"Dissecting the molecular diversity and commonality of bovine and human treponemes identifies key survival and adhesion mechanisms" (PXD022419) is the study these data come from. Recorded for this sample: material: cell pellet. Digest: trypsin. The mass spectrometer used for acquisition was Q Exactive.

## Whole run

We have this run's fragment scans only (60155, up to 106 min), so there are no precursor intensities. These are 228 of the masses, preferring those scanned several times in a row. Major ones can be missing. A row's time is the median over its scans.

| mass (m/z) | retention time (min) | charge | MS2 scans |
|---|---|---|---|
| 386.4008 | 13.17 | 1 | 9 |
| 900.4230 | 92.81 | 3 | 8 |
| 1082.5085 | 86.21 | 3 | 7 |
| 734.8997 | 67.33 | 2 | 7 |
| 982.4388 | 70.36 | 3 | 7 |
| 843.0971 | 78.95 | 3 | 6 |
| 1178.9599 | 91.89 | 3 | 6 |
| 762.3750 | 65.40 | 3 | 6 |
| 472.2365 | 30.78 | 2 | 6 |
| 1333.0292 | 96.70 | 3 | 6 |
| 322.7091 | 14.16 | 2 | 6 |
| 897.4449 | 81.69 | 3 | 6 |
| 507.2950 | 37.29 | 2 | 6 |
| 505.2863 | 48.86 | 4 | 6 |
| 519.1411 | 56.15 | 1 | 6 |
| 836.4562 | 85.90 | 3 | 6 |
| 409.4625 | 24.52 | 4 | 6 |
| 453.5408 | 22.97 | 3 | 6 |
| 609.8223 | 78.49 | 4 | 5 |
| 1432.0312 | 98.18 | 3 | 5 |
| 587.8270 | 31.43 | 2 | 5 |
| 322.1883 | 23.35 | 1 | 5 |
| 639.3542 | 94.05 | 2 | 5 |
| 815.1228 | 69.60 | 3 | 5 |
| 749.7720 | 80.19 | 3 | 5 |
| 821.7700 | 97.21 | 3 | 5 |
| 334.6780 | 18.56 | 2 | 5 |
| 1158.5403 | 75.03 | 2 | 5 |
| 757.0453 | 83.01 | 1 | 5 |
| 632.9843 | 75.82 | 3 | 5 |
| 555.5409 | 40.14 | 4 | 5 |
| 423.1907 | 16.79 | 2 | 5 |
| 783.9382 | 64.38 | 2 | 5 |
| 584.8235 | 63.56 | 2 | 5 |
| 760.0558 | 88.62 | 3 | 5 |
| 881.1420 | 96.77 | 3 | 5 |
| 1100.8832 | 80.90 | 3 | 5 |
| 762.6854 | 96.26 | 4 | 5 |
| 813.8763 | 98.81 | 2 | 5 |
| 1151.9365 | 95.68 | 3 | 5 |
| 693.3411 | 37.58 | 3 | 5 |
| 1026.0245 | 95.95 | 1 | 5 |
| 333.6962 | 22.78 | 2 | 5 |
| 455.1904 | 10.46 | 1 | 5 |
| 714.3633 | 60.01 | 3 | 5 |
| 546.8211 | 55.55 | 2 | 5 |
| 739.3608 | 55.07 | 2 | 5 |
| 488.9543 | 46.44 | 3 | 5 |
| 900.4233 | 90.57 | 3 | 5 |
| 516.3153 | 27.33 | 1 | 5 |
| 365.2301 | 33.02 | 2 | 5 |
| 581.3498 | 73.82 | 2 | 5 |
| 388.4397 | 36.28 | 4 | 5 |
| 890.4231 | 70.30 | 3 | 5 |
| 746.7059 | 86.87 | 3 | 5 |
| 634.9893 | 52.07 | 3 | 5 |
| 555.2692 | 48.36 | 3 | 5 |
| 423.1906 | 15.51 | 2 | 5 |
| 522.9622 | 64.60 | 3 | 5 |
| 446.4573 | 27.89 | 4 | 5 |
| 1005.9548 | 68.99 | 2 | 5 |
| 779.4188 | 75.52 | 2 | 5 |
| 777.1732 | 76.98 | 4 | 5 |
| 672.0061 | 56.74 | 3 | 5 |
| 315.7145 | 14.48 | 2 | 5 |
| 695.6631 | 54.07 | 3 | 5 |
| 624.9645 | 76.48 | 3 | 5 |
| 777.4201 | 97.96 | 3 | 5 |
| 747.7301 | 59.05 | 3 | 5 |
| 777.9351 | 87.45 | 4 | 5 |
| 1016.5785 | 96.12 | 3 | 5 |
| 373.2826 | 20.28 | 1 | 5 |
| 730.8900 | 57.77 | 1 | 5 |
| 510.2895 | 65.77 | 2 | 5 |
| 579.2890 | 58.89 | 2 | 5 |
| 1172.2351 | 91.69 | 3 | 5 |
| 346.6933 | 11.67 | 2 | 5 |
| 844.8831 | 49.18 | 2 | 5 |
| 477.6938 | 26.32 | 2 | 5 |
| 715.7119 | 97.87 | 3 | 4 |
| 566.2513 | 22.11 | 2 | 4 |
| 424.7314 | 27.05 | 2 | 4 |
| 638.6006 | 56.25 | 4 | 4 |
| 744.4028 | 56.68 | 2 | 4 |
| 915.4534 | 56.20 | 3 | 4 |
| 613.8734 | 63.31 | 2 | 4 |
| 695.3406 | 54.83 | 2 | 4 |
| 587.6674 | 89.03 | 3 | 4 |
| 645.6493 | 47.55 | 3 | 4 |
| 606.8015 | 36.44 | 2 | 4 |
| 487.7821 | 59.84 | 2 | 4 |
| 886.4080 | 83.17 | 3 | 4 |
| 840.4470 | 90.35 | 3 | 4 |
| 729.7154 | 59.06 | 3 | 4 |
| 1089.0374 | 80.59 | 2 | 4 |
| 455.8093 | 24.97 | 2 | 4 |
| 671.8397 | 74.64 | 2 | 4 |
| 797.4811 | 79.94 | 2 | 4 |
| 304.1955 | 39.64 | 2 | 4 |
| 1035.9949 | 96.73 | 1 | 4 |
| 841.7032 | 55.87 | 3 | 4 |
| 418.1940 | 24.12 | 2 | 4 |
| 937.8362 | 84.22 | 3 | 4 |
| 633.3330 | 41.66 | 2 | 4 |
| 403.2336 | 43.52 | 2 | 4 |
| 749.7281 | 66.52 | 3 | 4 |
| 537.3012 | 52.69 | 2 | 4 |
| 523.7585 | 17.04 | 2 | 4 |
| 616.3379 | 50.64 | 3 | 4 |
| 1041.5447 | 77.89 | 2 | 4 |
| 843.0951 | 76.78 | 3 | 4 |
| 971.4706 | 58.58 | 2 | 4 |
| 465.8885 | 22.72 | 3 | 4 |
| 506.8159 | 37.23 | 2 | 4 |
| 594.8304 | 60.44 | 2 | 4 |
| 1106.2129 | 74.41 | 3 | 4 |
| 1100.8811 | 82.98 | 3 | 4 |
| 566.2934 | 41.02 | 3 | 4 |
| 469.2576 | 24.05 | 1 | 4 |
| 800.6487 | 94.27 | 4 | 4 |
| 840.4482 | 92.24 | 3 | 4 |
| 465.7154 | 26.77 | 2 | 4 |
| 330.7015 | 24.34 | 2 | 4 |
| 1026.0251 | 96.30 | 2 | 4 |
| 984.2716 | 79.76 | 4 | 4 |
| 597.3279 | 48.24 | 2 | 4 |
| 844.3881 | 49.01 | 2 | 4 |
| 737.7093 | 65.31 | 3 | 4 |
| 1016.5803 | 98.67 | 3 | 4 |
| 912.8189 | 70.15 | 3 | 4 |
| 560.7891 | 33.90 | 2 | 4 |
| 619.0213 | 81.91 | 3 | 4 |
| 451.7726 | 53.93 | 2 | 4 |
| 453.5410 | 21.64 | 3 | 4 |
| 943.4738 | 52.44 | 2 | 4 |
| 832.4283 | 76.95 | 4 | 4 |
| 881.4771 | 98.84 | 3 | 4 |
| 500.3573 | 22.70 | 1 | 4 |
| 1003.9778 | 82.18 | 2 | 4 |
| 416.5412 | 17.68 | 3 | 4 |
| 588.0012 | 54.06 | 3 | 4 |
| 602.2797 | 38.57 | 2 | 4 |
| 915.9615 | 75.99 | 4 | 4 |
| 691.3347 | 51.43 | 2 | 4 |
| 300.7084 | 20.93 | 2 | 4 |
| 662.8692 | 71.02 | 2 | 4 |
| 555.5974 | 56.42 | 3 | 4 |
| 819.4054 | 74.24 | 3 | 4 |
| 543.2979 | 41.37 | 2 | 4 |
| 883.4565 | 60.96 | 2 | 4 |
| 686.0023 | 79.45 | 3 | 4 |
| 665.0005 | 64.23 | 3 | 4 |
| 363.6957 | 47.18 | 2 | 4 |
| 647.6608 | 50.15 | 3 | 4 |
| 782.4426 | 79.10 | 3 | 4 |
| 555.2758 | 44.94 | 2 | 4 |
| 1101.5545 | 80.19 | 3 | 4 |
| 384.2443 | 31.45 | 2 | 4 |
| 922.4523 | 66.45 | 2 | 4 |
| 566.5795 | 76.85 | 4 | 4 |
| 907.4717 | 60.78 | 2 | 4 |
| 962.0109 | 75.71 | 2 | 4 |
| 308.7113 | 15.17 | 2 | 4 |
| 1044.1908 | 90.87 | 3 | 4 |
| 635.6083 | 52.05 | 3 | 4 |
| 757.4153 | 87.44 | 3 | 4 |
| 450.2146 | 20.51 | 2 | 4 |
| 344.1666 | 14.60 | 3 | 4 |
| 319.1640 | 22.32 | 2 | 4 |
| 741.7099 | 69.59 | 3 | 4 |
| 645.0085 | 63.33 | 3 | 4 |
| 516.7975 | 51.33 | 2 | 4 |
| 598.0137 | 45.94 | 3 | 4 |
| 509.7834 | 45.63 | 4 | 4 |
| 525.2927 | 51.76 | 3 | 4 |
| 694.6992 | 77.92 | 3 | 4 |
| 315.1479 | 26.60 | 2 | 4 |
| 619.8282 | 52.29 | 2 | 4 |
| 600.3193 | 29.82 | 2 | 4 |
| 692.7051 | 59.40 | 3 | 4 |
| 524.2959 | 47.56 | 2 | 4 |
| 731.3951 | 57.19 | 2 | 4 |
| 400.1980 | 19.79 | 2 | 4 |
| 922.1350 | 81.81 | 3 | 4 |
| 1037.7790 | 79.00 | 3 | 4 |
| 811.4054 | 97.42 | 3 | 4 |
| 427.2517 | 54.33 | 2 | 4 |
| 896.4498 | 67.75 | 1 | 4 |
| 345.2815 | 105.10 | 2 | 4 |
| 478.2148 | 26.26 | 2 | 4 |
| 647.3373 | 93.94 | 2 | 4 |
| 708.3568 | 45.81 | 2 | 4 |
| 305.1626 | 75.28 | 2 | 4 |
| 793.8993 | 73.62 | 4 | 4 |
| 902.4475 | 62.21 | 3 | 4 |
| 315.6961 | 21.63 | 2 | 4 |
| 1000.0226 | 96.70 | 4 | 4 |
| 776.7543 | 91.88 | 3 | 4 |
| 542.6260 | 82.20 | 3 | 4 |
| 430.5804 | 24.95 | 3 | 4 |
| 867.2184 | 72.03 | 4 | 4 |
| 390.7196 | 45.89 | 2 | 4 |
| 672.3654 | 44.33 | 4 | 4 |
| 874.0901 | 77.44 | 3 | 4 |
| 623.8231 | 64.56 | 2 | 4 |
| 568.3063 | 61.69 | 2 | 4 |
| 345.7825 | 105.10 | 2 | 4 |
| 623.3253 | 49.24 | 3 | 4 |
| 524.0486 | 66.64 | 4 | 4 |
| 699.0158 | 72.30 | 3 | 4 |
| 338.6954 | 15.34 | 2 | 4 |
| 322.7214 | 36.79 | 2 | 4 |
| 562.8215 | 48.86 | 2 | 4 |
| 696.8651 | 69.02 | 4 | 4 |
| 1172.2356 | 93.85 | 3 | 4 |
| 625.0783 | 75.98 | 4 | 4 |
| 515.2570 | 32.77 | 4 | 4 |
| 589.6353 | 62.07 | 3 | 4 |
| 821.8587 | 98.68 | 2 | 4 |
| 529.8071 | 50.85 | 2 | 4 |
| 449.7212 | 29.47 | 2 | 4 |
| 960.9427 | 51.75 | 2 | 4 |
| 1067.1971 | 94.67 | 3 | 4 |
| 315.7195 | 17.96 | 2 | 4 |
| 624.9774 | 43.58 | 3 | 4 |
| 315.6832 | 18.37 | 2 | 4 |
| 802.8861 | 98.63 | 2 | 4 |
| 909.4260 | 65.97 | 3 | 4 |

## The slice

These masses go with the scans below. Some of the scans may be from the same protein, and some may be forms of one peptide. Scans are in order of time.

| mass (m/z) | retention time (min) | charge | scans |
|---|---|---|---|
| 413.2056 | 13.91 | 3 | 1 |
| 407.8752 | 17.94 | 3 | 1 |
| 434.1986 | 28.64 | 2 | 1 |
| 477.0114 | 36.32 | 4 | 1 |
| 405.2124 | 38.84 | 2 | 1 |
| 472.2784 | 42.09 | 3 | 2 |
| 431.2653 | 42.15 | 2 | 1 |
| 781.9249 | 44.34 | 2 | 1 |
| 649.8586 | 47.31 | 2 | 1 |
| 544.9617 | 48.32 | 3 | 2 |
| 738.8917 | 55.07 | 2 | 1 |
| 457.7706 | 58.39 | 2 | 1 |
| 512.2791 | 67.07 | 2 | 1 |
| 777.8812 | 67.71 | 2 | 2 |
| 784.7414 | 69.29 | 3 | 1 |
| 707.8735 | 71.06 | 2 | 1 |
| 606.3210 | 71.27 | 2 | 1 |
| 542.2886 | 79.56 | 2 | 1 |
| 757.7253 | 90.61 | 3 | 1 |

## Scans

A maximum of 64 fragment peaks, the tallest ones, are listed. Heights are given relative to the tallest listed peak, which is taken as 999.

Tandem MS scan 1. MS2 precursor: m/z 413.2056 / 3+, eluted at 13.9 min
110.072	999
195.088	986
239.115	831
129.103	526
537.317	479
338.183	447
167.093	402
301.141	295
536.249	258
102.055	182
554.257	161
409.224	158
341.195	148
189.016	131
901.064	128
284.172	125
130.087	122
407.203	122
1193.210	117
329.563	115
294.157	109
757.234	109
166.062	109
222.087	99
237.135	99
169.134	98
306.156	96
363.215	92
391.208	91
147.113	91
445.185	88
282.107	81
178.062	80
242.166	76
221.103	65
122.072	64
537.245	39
What each peak is: 147.113 (y(1)+) | 284.172 (y(2)+) | 341.195 (y(3)+) | 537.317 (y(5)+) | 407.203 (y(7)++) | 239.115 (b(2)+) | 338.183 (b(3)+) | 554.257 (b(5)+) | 129.103 (y(1)-H2O+) | 130.087 (y(1)-NH3+) | 221.103 (b(2)-H2O+) | 536.249 (b(5)-H2O+) | 537.245 (b(10)-H2O++) | 167.093 (int GH-CO) | 195.088 (int GH) | 237.135 (int HV) | 294.157 (int VGH) | 391.208 (int PVGH) | 102.055 (imm. E) | 110.072 (imm. H)
Rank 1: THVSEM[+15.9949]PVGHK
Estimated probability: 0.99
Also possible: none
Source protein: ABC transporter, ATP-binding protein (FUT82_04210, A0A0B7GYK8, Treponema phagedenis)

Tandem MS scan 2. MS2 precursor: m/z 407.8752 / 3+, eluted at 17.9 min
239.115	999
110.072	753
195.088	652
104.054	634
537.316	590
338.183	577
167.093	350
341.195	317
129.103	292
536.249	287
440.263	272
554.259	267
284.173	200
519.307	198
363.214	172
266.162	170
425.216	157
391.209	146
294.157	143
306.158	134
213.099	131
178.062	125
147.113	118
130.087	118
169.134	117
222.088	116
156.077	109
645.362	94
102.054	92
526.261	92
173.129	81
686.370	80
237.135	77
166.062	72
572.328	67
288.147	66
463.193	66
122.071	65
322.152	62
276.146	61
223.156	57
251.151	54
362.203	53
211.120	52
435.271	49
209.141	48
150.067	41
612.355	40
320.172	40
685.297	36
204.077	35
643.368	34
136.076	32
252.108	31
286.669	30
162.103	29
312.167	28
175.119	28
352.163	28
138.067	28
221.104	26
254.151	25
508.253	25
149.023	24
Against scan 1, this peptide measures about 15.99 Da lighter. Shared peaks include that scan's b(2)+, b(3)+, b(5)+, y(1)+, y(2)+, y(3)+ and y(5)+.
What each peak is: 147.113 (y(1)+) | 284.173 (y(2)+) | 341.195 (y(3)+) | 440.263 (y(4)+) | 537.316 (y(5)+) | 239.115 (b(2)+) | 338.183 (b(3)+) | 425.216 (b(4)+) | 554.259 (b(5)+) | 685.297 (b(6)+) | 129.103 (y(1)-H2O+) | 130.087 (y(1)-NH3+) | 266.162 (y(2)-H2O+) | 221.104 (b(2)-H2O+) | 320.172 (b(3)-H2O+) | 536.249 (b(5)-H2O+) | 211.120 (a(2)+) | 526.261 (a(5)+) | 167.093 (int GH-CO) | 195.088 (int GH) | 209.141 (int HV-CO) | 237.135 (int HV) | 254.151 (int PVG) | 294.157 (int VGH) | 391.209 (int PVGH) | 102.054 (imm. E) | 104.054 (imm. M) | 110.072 (imm. H)
Rank 1: THVSEMPVGHK
Estimated probability: 0.99
Also possible: none
Source protein: ABC transporter, ATP-binding protein (FUT82_04210, A0A0B7GYK8, Treponema phagedenis)

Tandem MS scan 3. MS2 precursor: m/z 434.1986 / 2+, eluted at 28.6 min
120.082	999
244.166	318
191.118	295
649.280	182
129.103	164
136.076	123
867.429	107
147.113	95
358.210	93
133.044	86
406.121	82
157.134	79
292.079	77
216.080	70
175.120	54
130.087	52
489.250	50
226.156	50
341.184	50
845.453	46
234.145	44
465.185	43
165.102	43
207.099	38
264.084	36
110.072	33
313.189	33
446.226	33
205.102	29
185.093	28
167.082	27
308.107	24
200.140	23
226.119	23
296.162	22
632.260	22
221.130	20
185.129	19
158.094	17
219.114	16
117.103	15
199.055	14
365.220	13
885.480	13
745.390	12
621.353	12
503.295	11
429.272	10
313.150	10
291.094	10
What each peak is: 147.113 (y(1)+) | 244.166 (y(2)+) | 358.210 (y(3)+) | 489.250 (y(4)+) | 649.280 (y(5)+) | 219.114 (b(2)+) | 129.103 (y(1)-H2O+) | 130.087 (y(1)-NH3+) | 226.156 (y(2)-H2O+) | 341.184 (y(3)-NH3+) | 632.260 (y(5)-NH3+) | 191.118 (a(2)+) | 264.084 (int C[+57.0215]M-CO) | 292.079 (int C[+57.0215]M) | 308.107 (int FC[+57.0215]) | 406.121 (int C[+57.0215]MN) | 120.082 (imm. F) | 133.044 (imm. C(cam))
Rank 1: AFC[+57.0215]MNPK
Estimated probability: 0.99
Also possible: none
Source protein: ABC transporter, ATP-binding protein (FUT82_04210, A0A0B7GYK8, Treponema phagedenis)

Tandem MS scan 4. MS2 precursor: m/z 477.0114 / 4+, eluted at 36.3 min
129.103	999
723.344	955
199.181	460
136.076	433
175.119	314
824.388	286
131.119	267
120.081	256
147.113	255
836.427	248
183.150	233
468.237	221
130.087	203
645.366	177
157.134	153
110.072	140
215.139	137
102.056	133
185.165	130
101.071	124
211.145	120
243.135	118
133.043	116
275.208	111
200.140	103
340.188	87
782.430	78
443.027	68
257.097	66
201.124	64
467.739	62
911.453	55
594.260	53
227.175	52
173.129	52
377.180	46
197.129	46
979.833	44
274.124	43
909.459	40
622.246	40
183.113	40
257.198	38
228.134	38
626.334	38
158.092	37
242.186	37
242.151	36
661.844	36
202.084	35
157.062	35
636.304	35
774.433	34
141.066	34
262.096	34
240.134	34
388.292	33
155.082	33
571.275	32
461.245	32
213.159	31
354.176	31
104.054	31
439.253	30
What each peak is: 175.119 (y(1)+) | 461.245 (y(4)+) | 645.366 (y(6)+) | 782.430 (y(7)+) | 911.453 (y(8)+) | 626.334 (y(11)++) | 661.844 (y(12)++) | 213.159 (b(2)+) | 158.092 (y(1)-NH3+) | 185.165 (a(2)+) | 101.071 (imm. Q) | 102.056 (imm. E) | 110.072 (imm. H)
Rank 1: VLELQAPDKEHALQASR
Estimated probability: 0.90
Also possible: none
Source protein: ABC-F family ATP-binding cassette domain-containing protein (FUT82_12600, A0AAE6IV07, Treponema phagedenis)

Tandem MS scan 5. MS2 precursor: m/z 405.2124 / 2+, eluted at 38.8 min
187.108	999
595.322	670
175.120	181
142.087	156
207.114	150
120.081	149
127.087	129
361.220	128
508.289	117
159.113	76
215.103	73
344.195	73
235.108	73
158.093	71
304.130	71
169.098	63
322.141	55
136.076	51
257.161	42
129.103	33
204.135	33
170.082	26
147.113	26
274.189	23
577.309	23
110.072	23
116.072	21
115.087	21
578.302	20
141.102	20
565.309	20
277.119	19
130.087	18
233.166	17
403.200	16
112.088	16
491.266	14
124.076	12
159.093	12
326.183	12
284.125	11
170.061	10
What each peak is: 175.120 (y(1)+) | 274.189 (y(2)+) | 361.220 (y(3)+) | 508.289 (y(4)+) | 595.322 (y(5)+) | 215.103 (b(2)+) | 158.093 (y(1)-NH3+) | 257.161 (y(2)-NH3+) | 344.195 (y(3)-NH3+) | 491.266 (y(4)-NH3+) | 577.309 (y(5)-H2O+) | 284.125 (b(3)-H2O+) | 187.108 (a(2)+) | 207.114 (int SF-CO) | 235.108 (int SF) | 304.130 (int SFS-H2O) | 322.141 (int SFS) | 112.088 (imm. R-NH3) | 120.081 (imm. F)
Rank 1: DVSFSVR
Estimated probability: 0.99
Also possible: none
Source protein: ABC transporter, ATP-binding protein (FUT82_04210, A0A0B7GYK8, Treponema phagedenis)

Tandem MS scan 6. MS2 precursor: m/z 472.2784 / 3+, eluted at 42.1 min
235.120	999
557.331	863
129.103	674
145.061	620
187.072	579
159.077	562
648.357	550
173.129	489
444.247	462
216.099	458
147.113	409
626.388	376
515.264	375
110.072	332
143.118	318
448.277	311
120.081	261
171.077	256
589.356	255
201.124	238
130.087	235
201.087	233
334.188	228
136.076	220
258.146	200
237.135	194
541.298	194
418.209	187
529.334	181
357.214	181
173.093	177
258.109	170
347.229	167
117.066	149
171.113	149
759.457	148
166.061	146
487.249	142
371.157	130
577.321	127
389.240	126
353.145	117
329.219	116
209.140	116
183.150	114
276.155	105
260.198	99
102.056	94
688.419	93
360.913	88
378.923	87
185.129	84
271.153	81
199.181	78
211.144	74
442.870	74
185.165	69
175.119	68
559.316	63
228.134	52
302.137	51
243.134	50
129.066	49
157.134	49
What each peak is: 147.113 (y(1)+) | 260.198 (y(2)+) | 347.229 (y(3)+) | 448.277 (y(4)+) | 577.321 (y(5)+) | 648.357 (y(6)+) | 201.124 (b(2)+) | 329.219 (b(3)+) | 444.247 (b(4)+) | 557.331 (b(5)+) | 129.103 (y(1)-H2O+) | 130.087 (y(1)-NH3+) | 173.129 (a(2)+) | 529.334 (a(5)+) | 302.137 (int AET) | 357.214 (int IKD) | 102.056 (imm. E)
Rank 1: SIKDIPIAETSIK
Estimated probability: 0.99
Also possible: none
Source protein: ABC transporter, ATP-binding protein (FUT82_04210, A0A0B7GYK8, Treponema phagedenis)
Probably mixed in: DAAVSILEK/2 at m/z 473.27, with 187.072 (b(2)+) | 258.109 (b(3)+) | 276.155 (y(2)+) | 389.240 (y(3)+) | 589.356 (y(5)+) | 759.457 (y(7)+)

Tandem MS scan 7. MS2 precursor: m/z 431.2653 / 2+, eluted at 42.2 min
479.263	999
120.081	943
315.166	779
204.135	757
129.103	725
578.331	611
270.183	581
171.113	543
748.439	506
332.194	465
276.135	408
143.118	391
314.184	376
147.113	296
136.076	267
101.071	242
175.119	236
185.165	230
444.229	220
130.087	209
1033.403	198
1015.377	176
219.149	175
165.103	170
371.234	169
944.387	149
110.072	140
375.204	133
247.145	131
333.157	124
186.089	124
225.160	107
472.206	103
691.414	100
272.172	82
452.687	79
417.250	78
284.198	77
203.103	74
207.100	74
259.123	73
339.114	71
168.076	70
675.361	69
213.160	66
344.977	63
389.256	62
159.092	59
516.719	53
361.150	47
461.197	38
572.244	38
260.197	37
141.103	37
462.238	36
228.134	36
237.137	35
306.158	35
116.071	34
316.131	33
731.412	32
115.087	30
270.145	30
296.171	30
What each peak is: 147.113 (y(1)+) | 204.135 (y(2)+) | 332.194 (y(3)+) | 479.263 (y(4)+) | 578.331 (y(5)+) | 691.414 (y(6)+) | 748.439 (y(7)+) | 171.113 (b(2)+) | 284.198 (b(3)+) | 129.103 (y(1)-H2O+) | 130.087 (y(1)-NH3+) | 314.184 (y(3)-H2O+) | 315.166 (y(3)-NH3+) | 462.238 (y(4)-NH3+) | 731.412 (y(7)-NH3+) | 143.118 (a(2)+) | 185.165 (int IV-CO) | 186.089 (int QG) | 213.160 (int IV) | 219.149 (int VF-CO) | 247.145 (int VF) | 270.183 (int GIV) | 276.135 (int FQ) | 333.157 (int FQG) | 375.204 (int VFQ) | 417.250 (int GIVF) | 101.071 (imm. Q) | 120.081 (imm. F)
Rank 1: IGIVFQGK
Estimated probability: 0.99
Also possible: none
Source protein: ABC transporter, ATP-binding protein (FUT82_04210, A0A0B7GYK8, Treponema phagedenis)

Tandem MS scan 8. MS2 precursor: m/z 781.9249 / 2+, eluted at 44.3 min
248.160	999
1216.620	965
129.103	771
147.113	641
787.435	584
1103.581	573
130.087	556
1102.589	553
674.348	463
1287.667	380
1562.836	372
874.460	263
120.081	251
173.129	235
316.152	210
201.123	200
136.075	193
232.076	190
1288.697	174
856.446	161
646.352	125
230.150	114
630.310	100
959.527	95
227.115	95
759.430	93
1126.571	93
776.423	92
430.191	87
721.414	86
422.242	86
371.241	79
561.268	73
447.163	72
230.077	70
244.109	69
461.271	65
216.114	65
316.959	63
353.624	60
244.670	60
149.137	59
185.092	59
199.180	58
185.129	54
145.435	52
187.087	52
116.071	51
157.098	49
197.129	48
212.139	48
What each peak is: 147.113 (y(1)+) | 248.160 (y(2)+) | 461.271 (y(4)+) | 776.423 (y(7)+) | 561.268 (b(5)+) | 674.348 (b(6)+) | 787.435 (b(7)+) | 874.460 (b(8)+) | 1102.589 (b(10)+) | 1216.620 (b(11)+) | 129.103 (y(1)-H2O+) | 130.087 (y(1)-NH3+) | 230.150 (y(2)-H2O+) | 227.115 (b(2)-NH3+) | 856.446 (b(8)-H2O+) | 646.352 (a(6)+) | 1562.836 (precursor+) | 173.129 (int LS-CO) | 201.123 (int LS) | 230.077 (int DN) | 316.152 (int SLD) | 430.191 (int SLDN)
Rank 1: SRDTTILSLDNVTK
Estimated probability: 0.99
Also possible: none
Source protein: ABC transporter, ATP-binding protein (FUT82_04210, A0A0B7GYK8, Treponema phagedenis)

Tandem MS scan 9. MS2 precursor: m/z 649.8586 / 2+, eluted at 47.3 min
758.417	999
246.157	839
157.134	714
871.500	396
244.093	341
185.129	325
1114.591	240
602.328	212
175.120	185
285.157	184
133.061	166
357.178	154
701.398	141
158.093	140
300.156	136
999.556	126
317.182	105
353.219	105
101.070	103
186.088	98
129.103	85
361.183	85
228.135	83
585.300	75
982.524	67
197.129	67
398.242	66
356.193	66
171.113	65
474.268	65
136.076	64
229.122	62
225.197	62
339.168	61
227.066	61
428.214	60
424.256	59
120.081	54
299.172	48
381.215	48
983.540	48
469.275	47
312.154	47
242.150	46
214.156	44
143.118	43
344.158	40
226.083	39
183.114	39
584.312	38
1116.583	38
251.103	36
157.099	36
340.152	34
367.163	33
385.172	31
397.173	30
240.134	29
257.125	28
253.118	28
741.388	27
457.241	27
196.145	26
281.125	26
What each peak is: 175.120 (y(1)+) | 246.157 (y(2)+) | 361.183 (y(3)+) | 474.268 (y(4)+) | 602.328 (y(5)+) | 701.398 (y(6)+) | 758.417 (y(7)+) | 871.500 (y(8)+) | 999.556 (y(9)+) | 1114.591 (y(10)+) | 185.129 (b(2)+) | 300.156 (b(3)+) | 428.214 (b(4)+) | 158.093 (y(1)-NH3+) | 344.158 (y(3)-NH3+) | 457.241 (y(4)-NH3+) | 584.312 (y(5)-H2O+) | 585.300 (y(5)-NH3+) | 741.388 (y(7)-NH3+) | 157.134 (a(2)+) | 129.103 (int GV-CO) | 143.118 (int LG-CO) | 157.099 (int GV) | 171.113 (int LG) | 214.156 (int QL-CO) | 228.135 (int VQ) | 242.150 (int QL) | 244.093 (int DQ) | 285.157 (int GVQ) | 299.172 (int QLG) | 357.178 (int IDQ) | 398.242 (int QLGV) | 101.070 (imm. Q)
Rank 1: AIDQLGVQIDAR
Estimated probability: 0.99
Also possible: none
Source protein: ABC transporter, ATP-binding protein (FUT82_04210, A0A0B7GYK8, Treponema phagedenis)

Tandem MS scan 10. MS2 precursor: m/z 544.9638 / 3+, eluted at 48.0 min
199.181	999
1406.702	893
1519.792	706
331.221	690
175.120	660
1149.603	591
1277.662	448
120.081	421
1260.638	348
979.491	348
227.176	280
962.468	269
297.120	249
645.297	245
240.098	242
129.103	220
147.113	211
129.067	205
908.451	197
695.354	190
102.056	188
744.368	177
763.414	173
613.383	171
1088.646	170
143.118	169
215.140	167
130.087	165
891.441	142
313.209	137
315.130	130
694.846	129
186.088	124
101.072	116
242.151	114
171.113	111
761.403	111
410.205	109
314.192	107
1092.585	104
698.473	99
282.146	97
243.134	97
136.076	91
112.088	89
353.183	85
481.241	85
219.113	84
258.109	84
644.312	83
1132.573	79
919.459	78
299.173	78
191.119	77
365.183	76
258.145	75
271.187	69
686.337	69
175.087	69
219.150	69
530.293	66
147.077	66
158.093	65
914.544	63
What each peak is: 175.120 (y(1)+) | 331.221 (y(2)+) | 908.451 (y(7)+) | 979.491 (y(8)+) | 1092.585 (y(9)+) | 1149.603 (y(10)+) | 1277.662 (y(11)+) | 1406.702 (y(12)+) | 1519.792 (y(13)+) | 227.176 (b(2)+) | 158.093 (y(1)-NH3+) | 313.209 (y(2)-H2O+) | 314.192 (y(2)-NH3+) | 644.312 (y(5)-H2O+) | 645.297 (y(5)-NH3+) | 744.368 (y(6)-NH3+) | 891.441 (y(7)-NH3+) | 962.468 (y(8)-NH3+) | 1132.573 (y(10)-NH3+) | 1260.638 (y(11)-NH3+) | 694.846 (y(12)-H2O++) | 199.181 (a(2)+) | 143.118 (int GI-CO) | 171.113 (int GI) | 186.088 (int QG) | 191.119 (int AF-CO) | 215.140 (int LE-CO) | 219.113 (int AF) | 240.098 (int EQ-H2O) | 242.151 (int GIA) | 243.134 (int LE) | 258.109 (int EQ) | 297.120 (int EQG-H2O) | 299.173 (int QGI) | 315.130 (int EQG) | 101.072 (imm. Q) | 102.056 (imm. E) | 112.088 (imm. R-NH3) | 120.081 (imm. F) | 695.354 (y(12)-H2O++ isotope)
Rank 1: ILEQGIAFVSEDRR
Estimated probability: 0.99
Also possible: none
Source protein: ABC transporter, ATP-binding protein (FUT82_04210, A0A0B7GYK8, Treponema phagedenis)

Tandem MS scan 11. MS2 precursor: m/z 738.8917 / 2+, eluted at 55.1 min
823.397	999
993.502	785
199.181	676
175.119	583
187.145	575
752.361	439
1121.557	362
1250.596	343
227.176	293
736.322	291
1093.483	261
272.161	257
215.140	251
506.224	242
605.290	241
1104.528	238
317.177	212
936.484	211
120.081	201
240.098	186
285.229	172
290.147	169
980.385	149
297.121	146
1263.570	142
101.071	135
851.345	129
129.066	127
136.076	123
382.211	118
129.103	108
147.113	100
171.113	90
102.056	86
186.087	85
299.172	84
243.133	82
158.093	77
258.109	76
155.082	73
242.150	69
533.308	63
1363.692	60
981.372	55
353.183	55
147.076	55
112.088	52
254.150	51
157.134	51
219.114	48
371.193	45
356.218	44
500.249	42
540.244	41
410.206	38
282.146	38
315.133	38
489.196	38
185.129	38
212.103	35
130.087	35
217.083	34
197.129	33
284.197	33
Compared with scan 10, the neutral mass is about 156.10 Da lighter. Recurring here: scan 10's b(2)+ and y(1)+. Shifted by that mass: that scan's y(7)+ to 752.361 (y(6)+ here), y(8)+ to 823.397 (y(7)+ here), y(9)+ to 936.484 (y(8)+ here), y(10)+ to 993.502 (y(9)+ here), y(11)+ to 1121.557 (y(10)+ here).
What each peak is: 175.119 (y(1)+) | 290.147 (y(2)+) | 506.224 (y(4)+) | 605.290 (y(5)+) | 752.361 (y(6)+) | 823.397 (y(7)+) | 936.484 (y(8)+) | 993.502 (y(9)+) | 1121.557 (y(10)+) | 1250.596 (y(11)+) | 1363.692 (y(12)+) | 227.176 (b(2)+) | 356.218 (b(3)+) | 158.093 (y(1)-NH3+) | 489.196 (y(4)-NH3+) | 1104.528 (y(10)-NH3+) | 199.181 (a(2)+) | 157.134 (int IA-CO) | 171.113 (int GI) | 185.129 (int IA) | 186.087 (int QG) | 215.140 (int LE-CO) | 217.083 (int SE) | 219.114 (int AF) | 240.098 (int EQ-H2O) | 242.150 (int GIA) | 243.133 (int LE) | 258.109 (int EQ) | 297.121 (int EQG-H2O) | 299.172 (int QGI) | 315.133 (int EQG) | 353.183 (int LEQ-H2O) | 371.193 (int LEQ) | 101.071 (imm. Q) | 102.056 (imm. E) | 112.088 (imm. R-NH3) | 120.081 (imm. F)
Rank 1: ILEQGIAFVSEDR
Estimated probability: 0.99
Also possible: none
Source protein: ABC transporter, ATP-binding protein (FUT82_04210, A0A0B7GYK8, Treponema phagedenis)

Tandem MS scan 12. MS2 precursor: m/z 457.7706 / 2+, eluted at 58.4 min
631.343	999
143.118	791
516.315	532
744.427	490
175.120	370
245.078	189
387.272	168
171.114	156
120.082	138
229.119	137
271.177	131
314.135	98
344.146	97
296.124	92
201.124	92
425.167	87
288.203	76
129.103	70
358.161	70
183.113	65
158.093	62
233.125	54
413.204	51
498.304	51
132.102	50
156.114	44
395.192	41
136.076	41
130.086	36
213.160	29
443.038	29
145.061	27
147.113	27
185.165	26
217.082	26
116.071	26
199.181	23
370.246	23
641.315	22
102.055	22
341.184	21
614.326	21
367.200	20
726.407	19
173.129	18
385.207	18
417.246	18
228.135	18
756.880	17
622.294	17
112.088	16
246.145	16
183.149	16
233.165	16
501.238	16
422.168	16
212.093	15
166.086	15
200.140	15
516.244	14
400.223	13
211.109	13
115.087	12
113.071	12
What each peak is: 175.120 (y(1)+) | 288.203 (y(2)+) | 387.272 (y(3)+) | 516.315 (y(4)+) | 631.343 (y(5)+) | 744.427 (y(6)+) | 171.114 (b(2)+) | 158.093 (y(1)-NH3+) | 271.177 (y(2)-NH3+) | 370.246 (y(3)-NH3+) | 498.304 (y(4)-H2O+) | 143.118 (a(2)+) | 185.165 (int VL-CO) | 201.124 (int ID-CO) | 213.160 (int VL) | 217.082 (int DE-CO) | 229.119 (int ID) | 245.078 (int DE) | 344.146 (int DEV) | 358.161 (int IDE) | 102.055 (imm. E) | 112.088 (imm. R-NH3)
Rank 1: GLIDEVLR
Estimated probability: 0.99
Also possible: none
Source protein: ABC-F family ATP-binding cassette domain-containing protein (FUT82_12600, A0AAE6IV07, Treponema phagedenis)

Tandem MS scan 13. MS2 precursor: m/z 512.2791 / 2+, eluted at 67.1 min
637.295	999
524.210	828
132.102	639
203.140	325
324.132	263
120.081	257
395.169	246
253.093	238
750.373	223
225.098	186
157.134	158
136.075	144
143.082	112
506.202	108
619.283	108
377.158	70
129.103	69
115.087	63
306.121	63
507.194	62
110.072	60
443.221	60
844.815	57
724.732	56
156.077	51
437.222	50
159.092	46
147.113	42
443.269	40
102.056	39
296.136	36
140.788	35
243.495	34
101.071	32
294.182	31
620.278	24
What each peak is: none
Rank 1: no peptide assigned

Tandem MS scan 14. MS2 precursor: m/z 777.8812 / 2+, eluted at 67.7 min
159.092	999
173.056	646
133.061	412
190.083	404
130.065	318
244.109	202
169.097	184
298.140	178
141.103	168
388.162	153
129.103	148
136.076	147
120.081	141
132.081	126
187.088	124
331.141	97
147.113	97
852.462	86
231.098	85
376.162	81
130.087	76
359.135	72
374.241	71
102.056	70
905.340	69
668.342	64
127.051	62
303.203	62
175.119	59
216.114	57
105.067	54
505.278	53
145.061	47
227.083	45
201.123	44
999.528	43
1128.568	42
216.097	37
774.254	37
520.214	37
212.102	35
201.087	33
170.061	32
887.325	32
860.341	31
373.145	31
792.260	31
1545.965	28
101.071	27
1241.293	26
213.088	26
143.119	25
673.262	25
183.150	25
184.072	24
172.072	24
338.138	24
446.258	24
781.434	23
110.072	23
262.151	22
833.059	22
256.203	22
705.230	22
What each peak is: 147.113 (y(1)+) | 303.203 (y(3)+) | 374.241 (y(4)+) | 505.278 (y(5)+) | 668.342 (y(6)+) | 781.434 (y(7)+) | 852.462 (y(8)+) | 999.528 (y(9)+) | 1128.568 (y(10)+) | 129.103 (y(1)-H2O+) | 130.087 (y(1)-NH3+) | 338.138 (b(3)-H2O+) | 102.056 (a(1)+) | 231.098 (a(2)+) | 120.081 (imm. F) | 136.076 (imm. Y)
Rank 1: EEPAEFALYMAGVK
Estimated probability: 0.99
Also possible: none
Source protein: ABC transporter, ATP-binding protein (FUT82_04210, A0A0B7GYK8, Treponema phagedenis)

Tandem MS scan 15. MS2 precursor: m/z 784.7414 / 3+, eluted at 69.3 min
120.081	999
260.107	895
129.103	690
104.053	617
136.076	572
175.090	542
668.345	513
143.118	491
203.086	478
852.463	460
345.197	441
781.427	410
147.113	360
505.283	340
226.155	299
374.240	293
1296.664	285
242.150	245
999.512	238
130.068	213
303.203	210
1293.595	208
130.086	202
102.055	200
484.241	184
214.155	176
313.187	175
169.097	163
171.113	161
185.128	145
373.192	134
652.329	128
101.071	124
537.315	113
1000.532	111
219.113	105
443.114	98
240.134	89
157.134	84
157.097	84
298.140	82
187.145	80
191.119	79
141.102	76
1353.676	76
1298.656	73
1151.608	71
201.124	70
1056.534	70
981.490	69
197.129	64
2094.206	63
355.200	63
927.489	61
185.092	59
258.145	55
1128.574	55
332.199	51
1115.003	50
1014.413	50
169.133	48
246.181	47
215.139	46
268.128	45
Against scan 14, the neutral mass is about 797.45 Da heavier. Shared peaks include that scan's y(1)+, y(3)+, y(4)+, y(5)+, y(6)+, y(7)+, y(8)+ and y(10)+.
What each peak is: 147.113 (y(1)+) | 246.181 (y(2)+) | 303.203 (y(3)+) | 374.240 (y(4)+) | 505.283 (y(5)+) | 668.345 (y(6)+) | 781.427 (y(7)+) | 852.463 (y(8)+) | 1128.574 (y(10)+) | 1296.664 (y(12)+) | 203.086 (b(2)+) | 260.107 (b(3)+) | 373.192 (b(4)+) | 927.489 (b(9)+) | 1056.534 (b(10)+) | 1353.676 (b(13)+) | 129.103 (y(1)-H2O+) | 130.086 (y(1)-NH3+) | 175.090 (a(2)+) | 345.197 (a(4)+) | 141.102 (int PA-CO) | 143.118 (int GI-CO) | 157.097 (int GV) | 157.134 (int AL-CO) | 169.097 (int PA) | 171.113 (int GI) | 185.092 (int SP) | 185.128 (int AL) | 191.119 (int FA-CO) | 201.124 (int LS) | 219.113 (int FA) | 226.155 (int PK) | 240.134 (int KE-H2O) | 242.150 (int AGI) | 258.145 (int KE) | 298.140 (int EPA) | 313.187 (int SPK) | 332.199 (int FAL) | 355.200 (int PKE) | 484.241 (int PKEE) | 652.329 (int PKEEPA) | 102.055 (imm. E) | 104.053 (imm. M) | 120.081 (imm. F) | 136.076 (imm. Y)
Rank 1: MAGILSPKEEPAEFALYMAGVK
Estimated probability: 0.99
Also possible: none
Source protein: ABC transporter, ATP-binding protein (FUT82_04210, A0A0B7GYK8, Treponema phagedenis)

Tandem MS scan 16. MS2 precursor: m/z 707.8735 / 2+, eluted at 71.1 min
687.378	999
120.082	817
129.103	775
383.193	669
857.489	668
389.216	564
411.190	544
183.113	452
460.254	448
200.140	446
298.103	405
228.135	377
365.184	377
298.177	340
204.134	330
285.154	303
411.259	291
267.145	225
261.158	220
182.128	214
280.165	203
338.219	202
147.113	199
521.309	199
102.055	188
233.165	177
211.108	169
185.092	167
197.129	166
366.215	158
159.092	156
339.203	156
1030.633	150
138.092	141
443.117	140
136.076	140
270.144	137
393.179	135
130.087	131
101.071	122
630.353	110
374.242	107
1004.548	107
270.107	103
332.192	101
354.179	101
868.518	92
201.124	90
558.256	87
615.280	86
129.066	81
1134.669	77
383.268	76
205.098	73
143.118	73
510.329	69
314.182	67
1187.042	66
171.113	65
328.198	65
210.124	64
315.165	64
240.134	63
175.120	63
What each peak is: 147.113 (y(1)+) | 204.134 (y(2)+) | 332.192 (y(3)+) | 389.216 (y(4)+) | 460.254 (y(5)+) | 630.353 (y(7)+) | 687.378 (y(8)+) | 857.489 (y(10)+) | 1004.548 (y(11)+) | 298.103 (b(3)+) | 411.190 (b(4)+) | 558.256 (b(5)+) | 615.280 (b(6)+) | 129.103 (y(1)-H2O+) | 130.087 (y(1)-NH3+) | 314.182 (y(3)-H2O+) | 315.165 (y(3)-NH3+) | 393.179 (b(4)-H2O+) | 270.107 (a(3)+) | 383.193 (a(4)+) | 129.066 (int AG) | 143.118 (int GI-CO) | 171.113 (int GI) | 205.098 (int FG) | 101.071 (imm. Q) | 102.055 (imm. E) | 120.082 (imm. F)
Rank 1: [-17.0265]-QGEIFGIGGLAGQGK
Estimated probability: 0.99
Also possible: none
Source protein: ABC transporter, ATP-binding protein (FUT82_04210, A0A0B7GYK8, Treponema phagedenis)
Probably mixed in: QVGVPSIIVFLNK/2 at m/z 707.43, with 228.135 (b(2)+) | 261.158 (y(2)+) | 285.154 (b(3)+) | 374.242 (y(3)+) | 521.309 (y(4)+) | 1030.633 (y(9)+)

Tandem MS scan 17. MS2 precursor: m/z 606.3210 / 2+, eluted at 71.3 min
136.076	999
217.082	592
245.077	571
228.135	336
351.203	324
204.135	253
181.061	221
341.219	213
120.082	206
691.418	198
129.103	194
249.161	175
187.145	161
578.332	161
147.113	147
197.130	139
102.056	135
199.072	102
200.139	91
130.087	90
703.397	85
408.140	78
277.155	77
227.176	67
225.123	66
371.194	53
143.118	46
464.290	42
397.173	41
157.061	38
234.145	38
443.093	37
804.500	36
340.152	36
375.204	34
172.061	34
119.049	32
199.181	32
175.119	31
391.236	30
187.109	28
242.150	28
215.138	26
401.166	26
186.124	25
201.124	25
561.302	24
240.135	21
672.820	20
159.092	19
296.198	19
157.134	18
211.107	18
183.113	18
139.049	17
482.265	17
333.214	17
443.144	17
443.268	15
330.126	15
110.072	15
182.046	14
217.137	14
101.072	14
What each peak is: 147.113 (y(1)+) | 204.135 (y(2)+) | 351.203 (y(3)+) | 464.290 (y(4)+) | 578.332 (y(5)+) | 691.418 (y(6)+) | 804.500 (y(7)+) | 245.077 (b(2)+) | 408.140 (b(3)+) | 129.103 (y(1)-H2O+) | 130.087 (y(1)-NH3+) | 186.124 (y(2)-H2O+) | 187.109 (y(2)-NH3+) | 561.302 (y(5)-NH3+) | 217.082 (a(2)+) | 199.181 (int LI-CO) | 200.139 (int IN-CO) | 227.176 (int LI) | 228.135 (int IN) | 249.161 (int YL-CO) | 277.155 (int YL) | 341.219 (int LIN) | 375.204 (int NLF) | 102.056 (imm. E) | 120.082 (imm. F) | 136.076 (imm. Y)
Rank 1: DEYLINLFGK
Estimated probability: 0.99
Also possible: none
Source protein: ABC transporter, ATP-binding protein (FUT82_04210, A0A0B7GYK8, Treponema phagedenis)

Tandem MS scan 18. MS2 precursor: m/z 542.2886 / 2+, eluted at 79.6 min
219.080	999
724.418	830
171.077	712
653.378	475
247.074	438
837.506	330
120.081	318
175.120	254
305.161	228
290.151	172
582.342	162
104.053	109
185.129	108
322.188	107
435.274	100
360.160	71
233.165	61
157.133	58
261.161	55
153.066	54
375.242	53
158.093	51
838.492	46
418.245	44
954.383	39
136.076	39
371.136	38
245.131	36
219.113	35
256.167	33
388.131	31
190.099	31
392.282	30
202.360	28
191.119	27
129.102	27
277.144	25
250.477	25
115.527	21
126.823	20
What each peak is: 175.120 (y(1)+) | 322.188 (y(2)+) | 435.274 (y(3)+) | 582.342 (y(4)+) | 653.378 (y(5)+) | 724.418 (y(6)+) | 837.506 (y(7)+) | 247.074 (b(2)+) | 360.160 (b(3)+) | 158.093 (y(1)-NH3+) | 305.161 (y(2)-NH3+) | 418.245 (y(3)-NH3+) | 219.080 (a(2)+) | 157.133 (int LA-CO) | 185.129 (int LA) | 191.119 (int AF-CO) | 219.113 (int AF) | 233.165 (int FL-CO) | 245.131 (int ML) | 256.167 (int LAA) | 261.161 (int FL) | 290.151 (int AAF) | 104.053 (imm. M) | 120.081 (imm. F)
Rank 1: DMLAAFLFR
Estimated probability: 0.99
Also possible: none
Source protein: ABC-F family ATP-binding cassette domain-containing protein (FUT82_12600, A0AAE6IV07, Treponema phagedenis)

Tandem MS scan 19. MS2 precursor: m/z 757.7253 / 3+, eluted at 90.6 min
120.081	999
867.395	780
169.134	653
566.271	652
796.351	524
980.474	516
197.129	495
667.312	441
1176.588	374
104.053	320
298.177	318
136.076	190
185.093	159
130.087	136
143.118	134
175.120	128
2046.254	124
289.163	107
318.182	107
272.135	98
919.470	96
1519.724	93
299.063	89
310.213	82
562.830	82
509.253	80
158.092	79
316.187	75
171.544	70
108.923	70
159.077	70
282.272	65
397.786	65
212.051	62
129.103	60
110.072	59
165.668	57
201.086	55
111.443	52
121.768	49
What each peak is: 175.120 (y(1)+) | 289.163 (y(3)+) | 509.253 (y(5)+) | 566.271 (y(6)+) | 667.312 (y(7)+) | 796.351 (y(8)+) | 867.395 (y(9)+) | 980.474 (y(10)+) | 1176.588 (y(12)+) | 316.187 (b(3)+) | 158.092 (y(1)-NH3+) | 272.135 (y(3)-NH3+) | 185.093 (b(2)-H2O+) | 298.177 (b(3)-H2O+) | 159.077 (int TG) | 169.134 (int PV-CO) | 197.129 (int PV) | 201.086 (int AE) | 310.213 (int PVI) | 318.182 (int LFG) | 104.053 (imm. M) | 120.081 (imm. F) | 136.076 (imm. Y)
Rank 1: TTLMSILFGMPVIAETGGYGGR
Estimated probability: 0.90
Also possible: none
Source protein: ABC transporter, ATP-binding protein (FUT82_04210, A0A0B7GYK8, Treponema phagedenis)

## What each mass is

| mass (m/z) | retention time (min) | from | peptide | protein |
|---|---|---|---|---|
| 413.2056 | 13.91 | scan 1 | THVSEM[+15.9949]PVGHK | ABC transporter, ATP-binding protein (A0A0B7GYK8) |
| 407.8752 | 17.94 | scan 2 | THVSEMPVGHK | ABC transporter, ATP-binding protein (A0A0B7GYK8) |
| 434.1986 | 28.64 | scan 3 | AFC[+57.0215]MNPK | ABC transporter, ATP-binding protein (A0A0B7GYK8) |
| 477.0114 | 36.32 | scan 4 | VLELQAPDKEHALQASR | ABC-F family ATP-binding cassette domain-containing protein (A0AAE6IV07) |
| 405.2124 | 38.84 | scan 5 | DVSFSVR | ABC transporter, ATP-binding protein (A0A0B7GYK8) |
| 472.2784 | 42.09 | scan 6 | SIKDIPIAETSIK | ABC transporter, ATP-binding protein (A0A0B7GYK8) |
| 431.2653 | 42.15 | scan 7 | IGIVFQGK | ABC transporter, ATP-binding protein (A0A0B7GYK8) |
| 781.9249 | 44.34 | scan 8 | SRDTTILSLDNVTK | ABC transporter, ATP-binding protein (A0A0B7GYK8) |
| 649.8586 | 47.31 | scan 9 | AIDQLGVQIDAR | ABC transporter, ATP-binding protein (A0A0B7GYK8) |
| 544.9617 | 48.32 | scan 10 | ILEQGIAFVSEDRR | ABC transporter, ATP-binding protein (A0A0B7GYK8) |
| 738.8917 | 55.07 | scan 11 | ILEQGIAFVSEDR | ABC transporter, ATP-binding protein (A0A0B7GYK8) |
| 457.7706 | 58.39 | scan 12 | GLIDEVLR | ABC-F family ATP-binding cassette domain-containing protein (A0AAE6IV07) |
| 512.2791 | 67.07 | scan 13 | no label | - |
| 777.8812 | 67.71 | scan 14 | EEPAEFALYMAGVK | ABC transporter, ATP-binding protein (A0A0B7GYK8) |
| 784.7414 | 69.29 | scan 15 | MAGILSPKEEPAEFALYMAGVK | ABC transporter, ATP-binding protein (A0A0B7GYK8) |
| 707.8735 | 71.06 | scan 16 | [-17.0265]-QGEIFGIGGLAGQGK | ABC transporter, ATP-binding protein (A0A0B7GYK8) |
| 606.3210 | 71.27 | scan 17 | DEYLINLFGK | ABC transporter, ATP-binding protein (A0A0B7GYK8) |
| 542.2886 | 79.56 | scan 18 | DMLAAFLFR | ABC-F family ATP-binding cassette domain-containing protein (A0AAE6IV07) |
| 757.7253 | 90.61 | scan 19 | TTLMSILFGMPVIAETGGYGGR | ABC transporter, ATP-binding protein (A0A0B7GYK8) |

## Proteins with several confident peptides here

- Scans 1, 2, 3, 5, 6, 7, 8, 9, 10, 11, 14, 15, 16, 17 and 19: 14 peptides of ABC transporter, ATP-binding protein (FUT82_04210, A0A0B7GYK8, Treponema phagedenis). These scans cover residues 2-15, 47-68, 143-165, 238-250, 294-315, 347-360, 383-392, 440-446 and 497-526 of its 526 residues.
- Scans 4, 12 and 18: 3 peptides of ABC-F family ATP-binding cassette domain-containing protein (FUT82_12600, A0AAE6IV07, Treponema phagedenis). These scans cover residues 141-148, 426-434 and 511-527 of its 650 residues.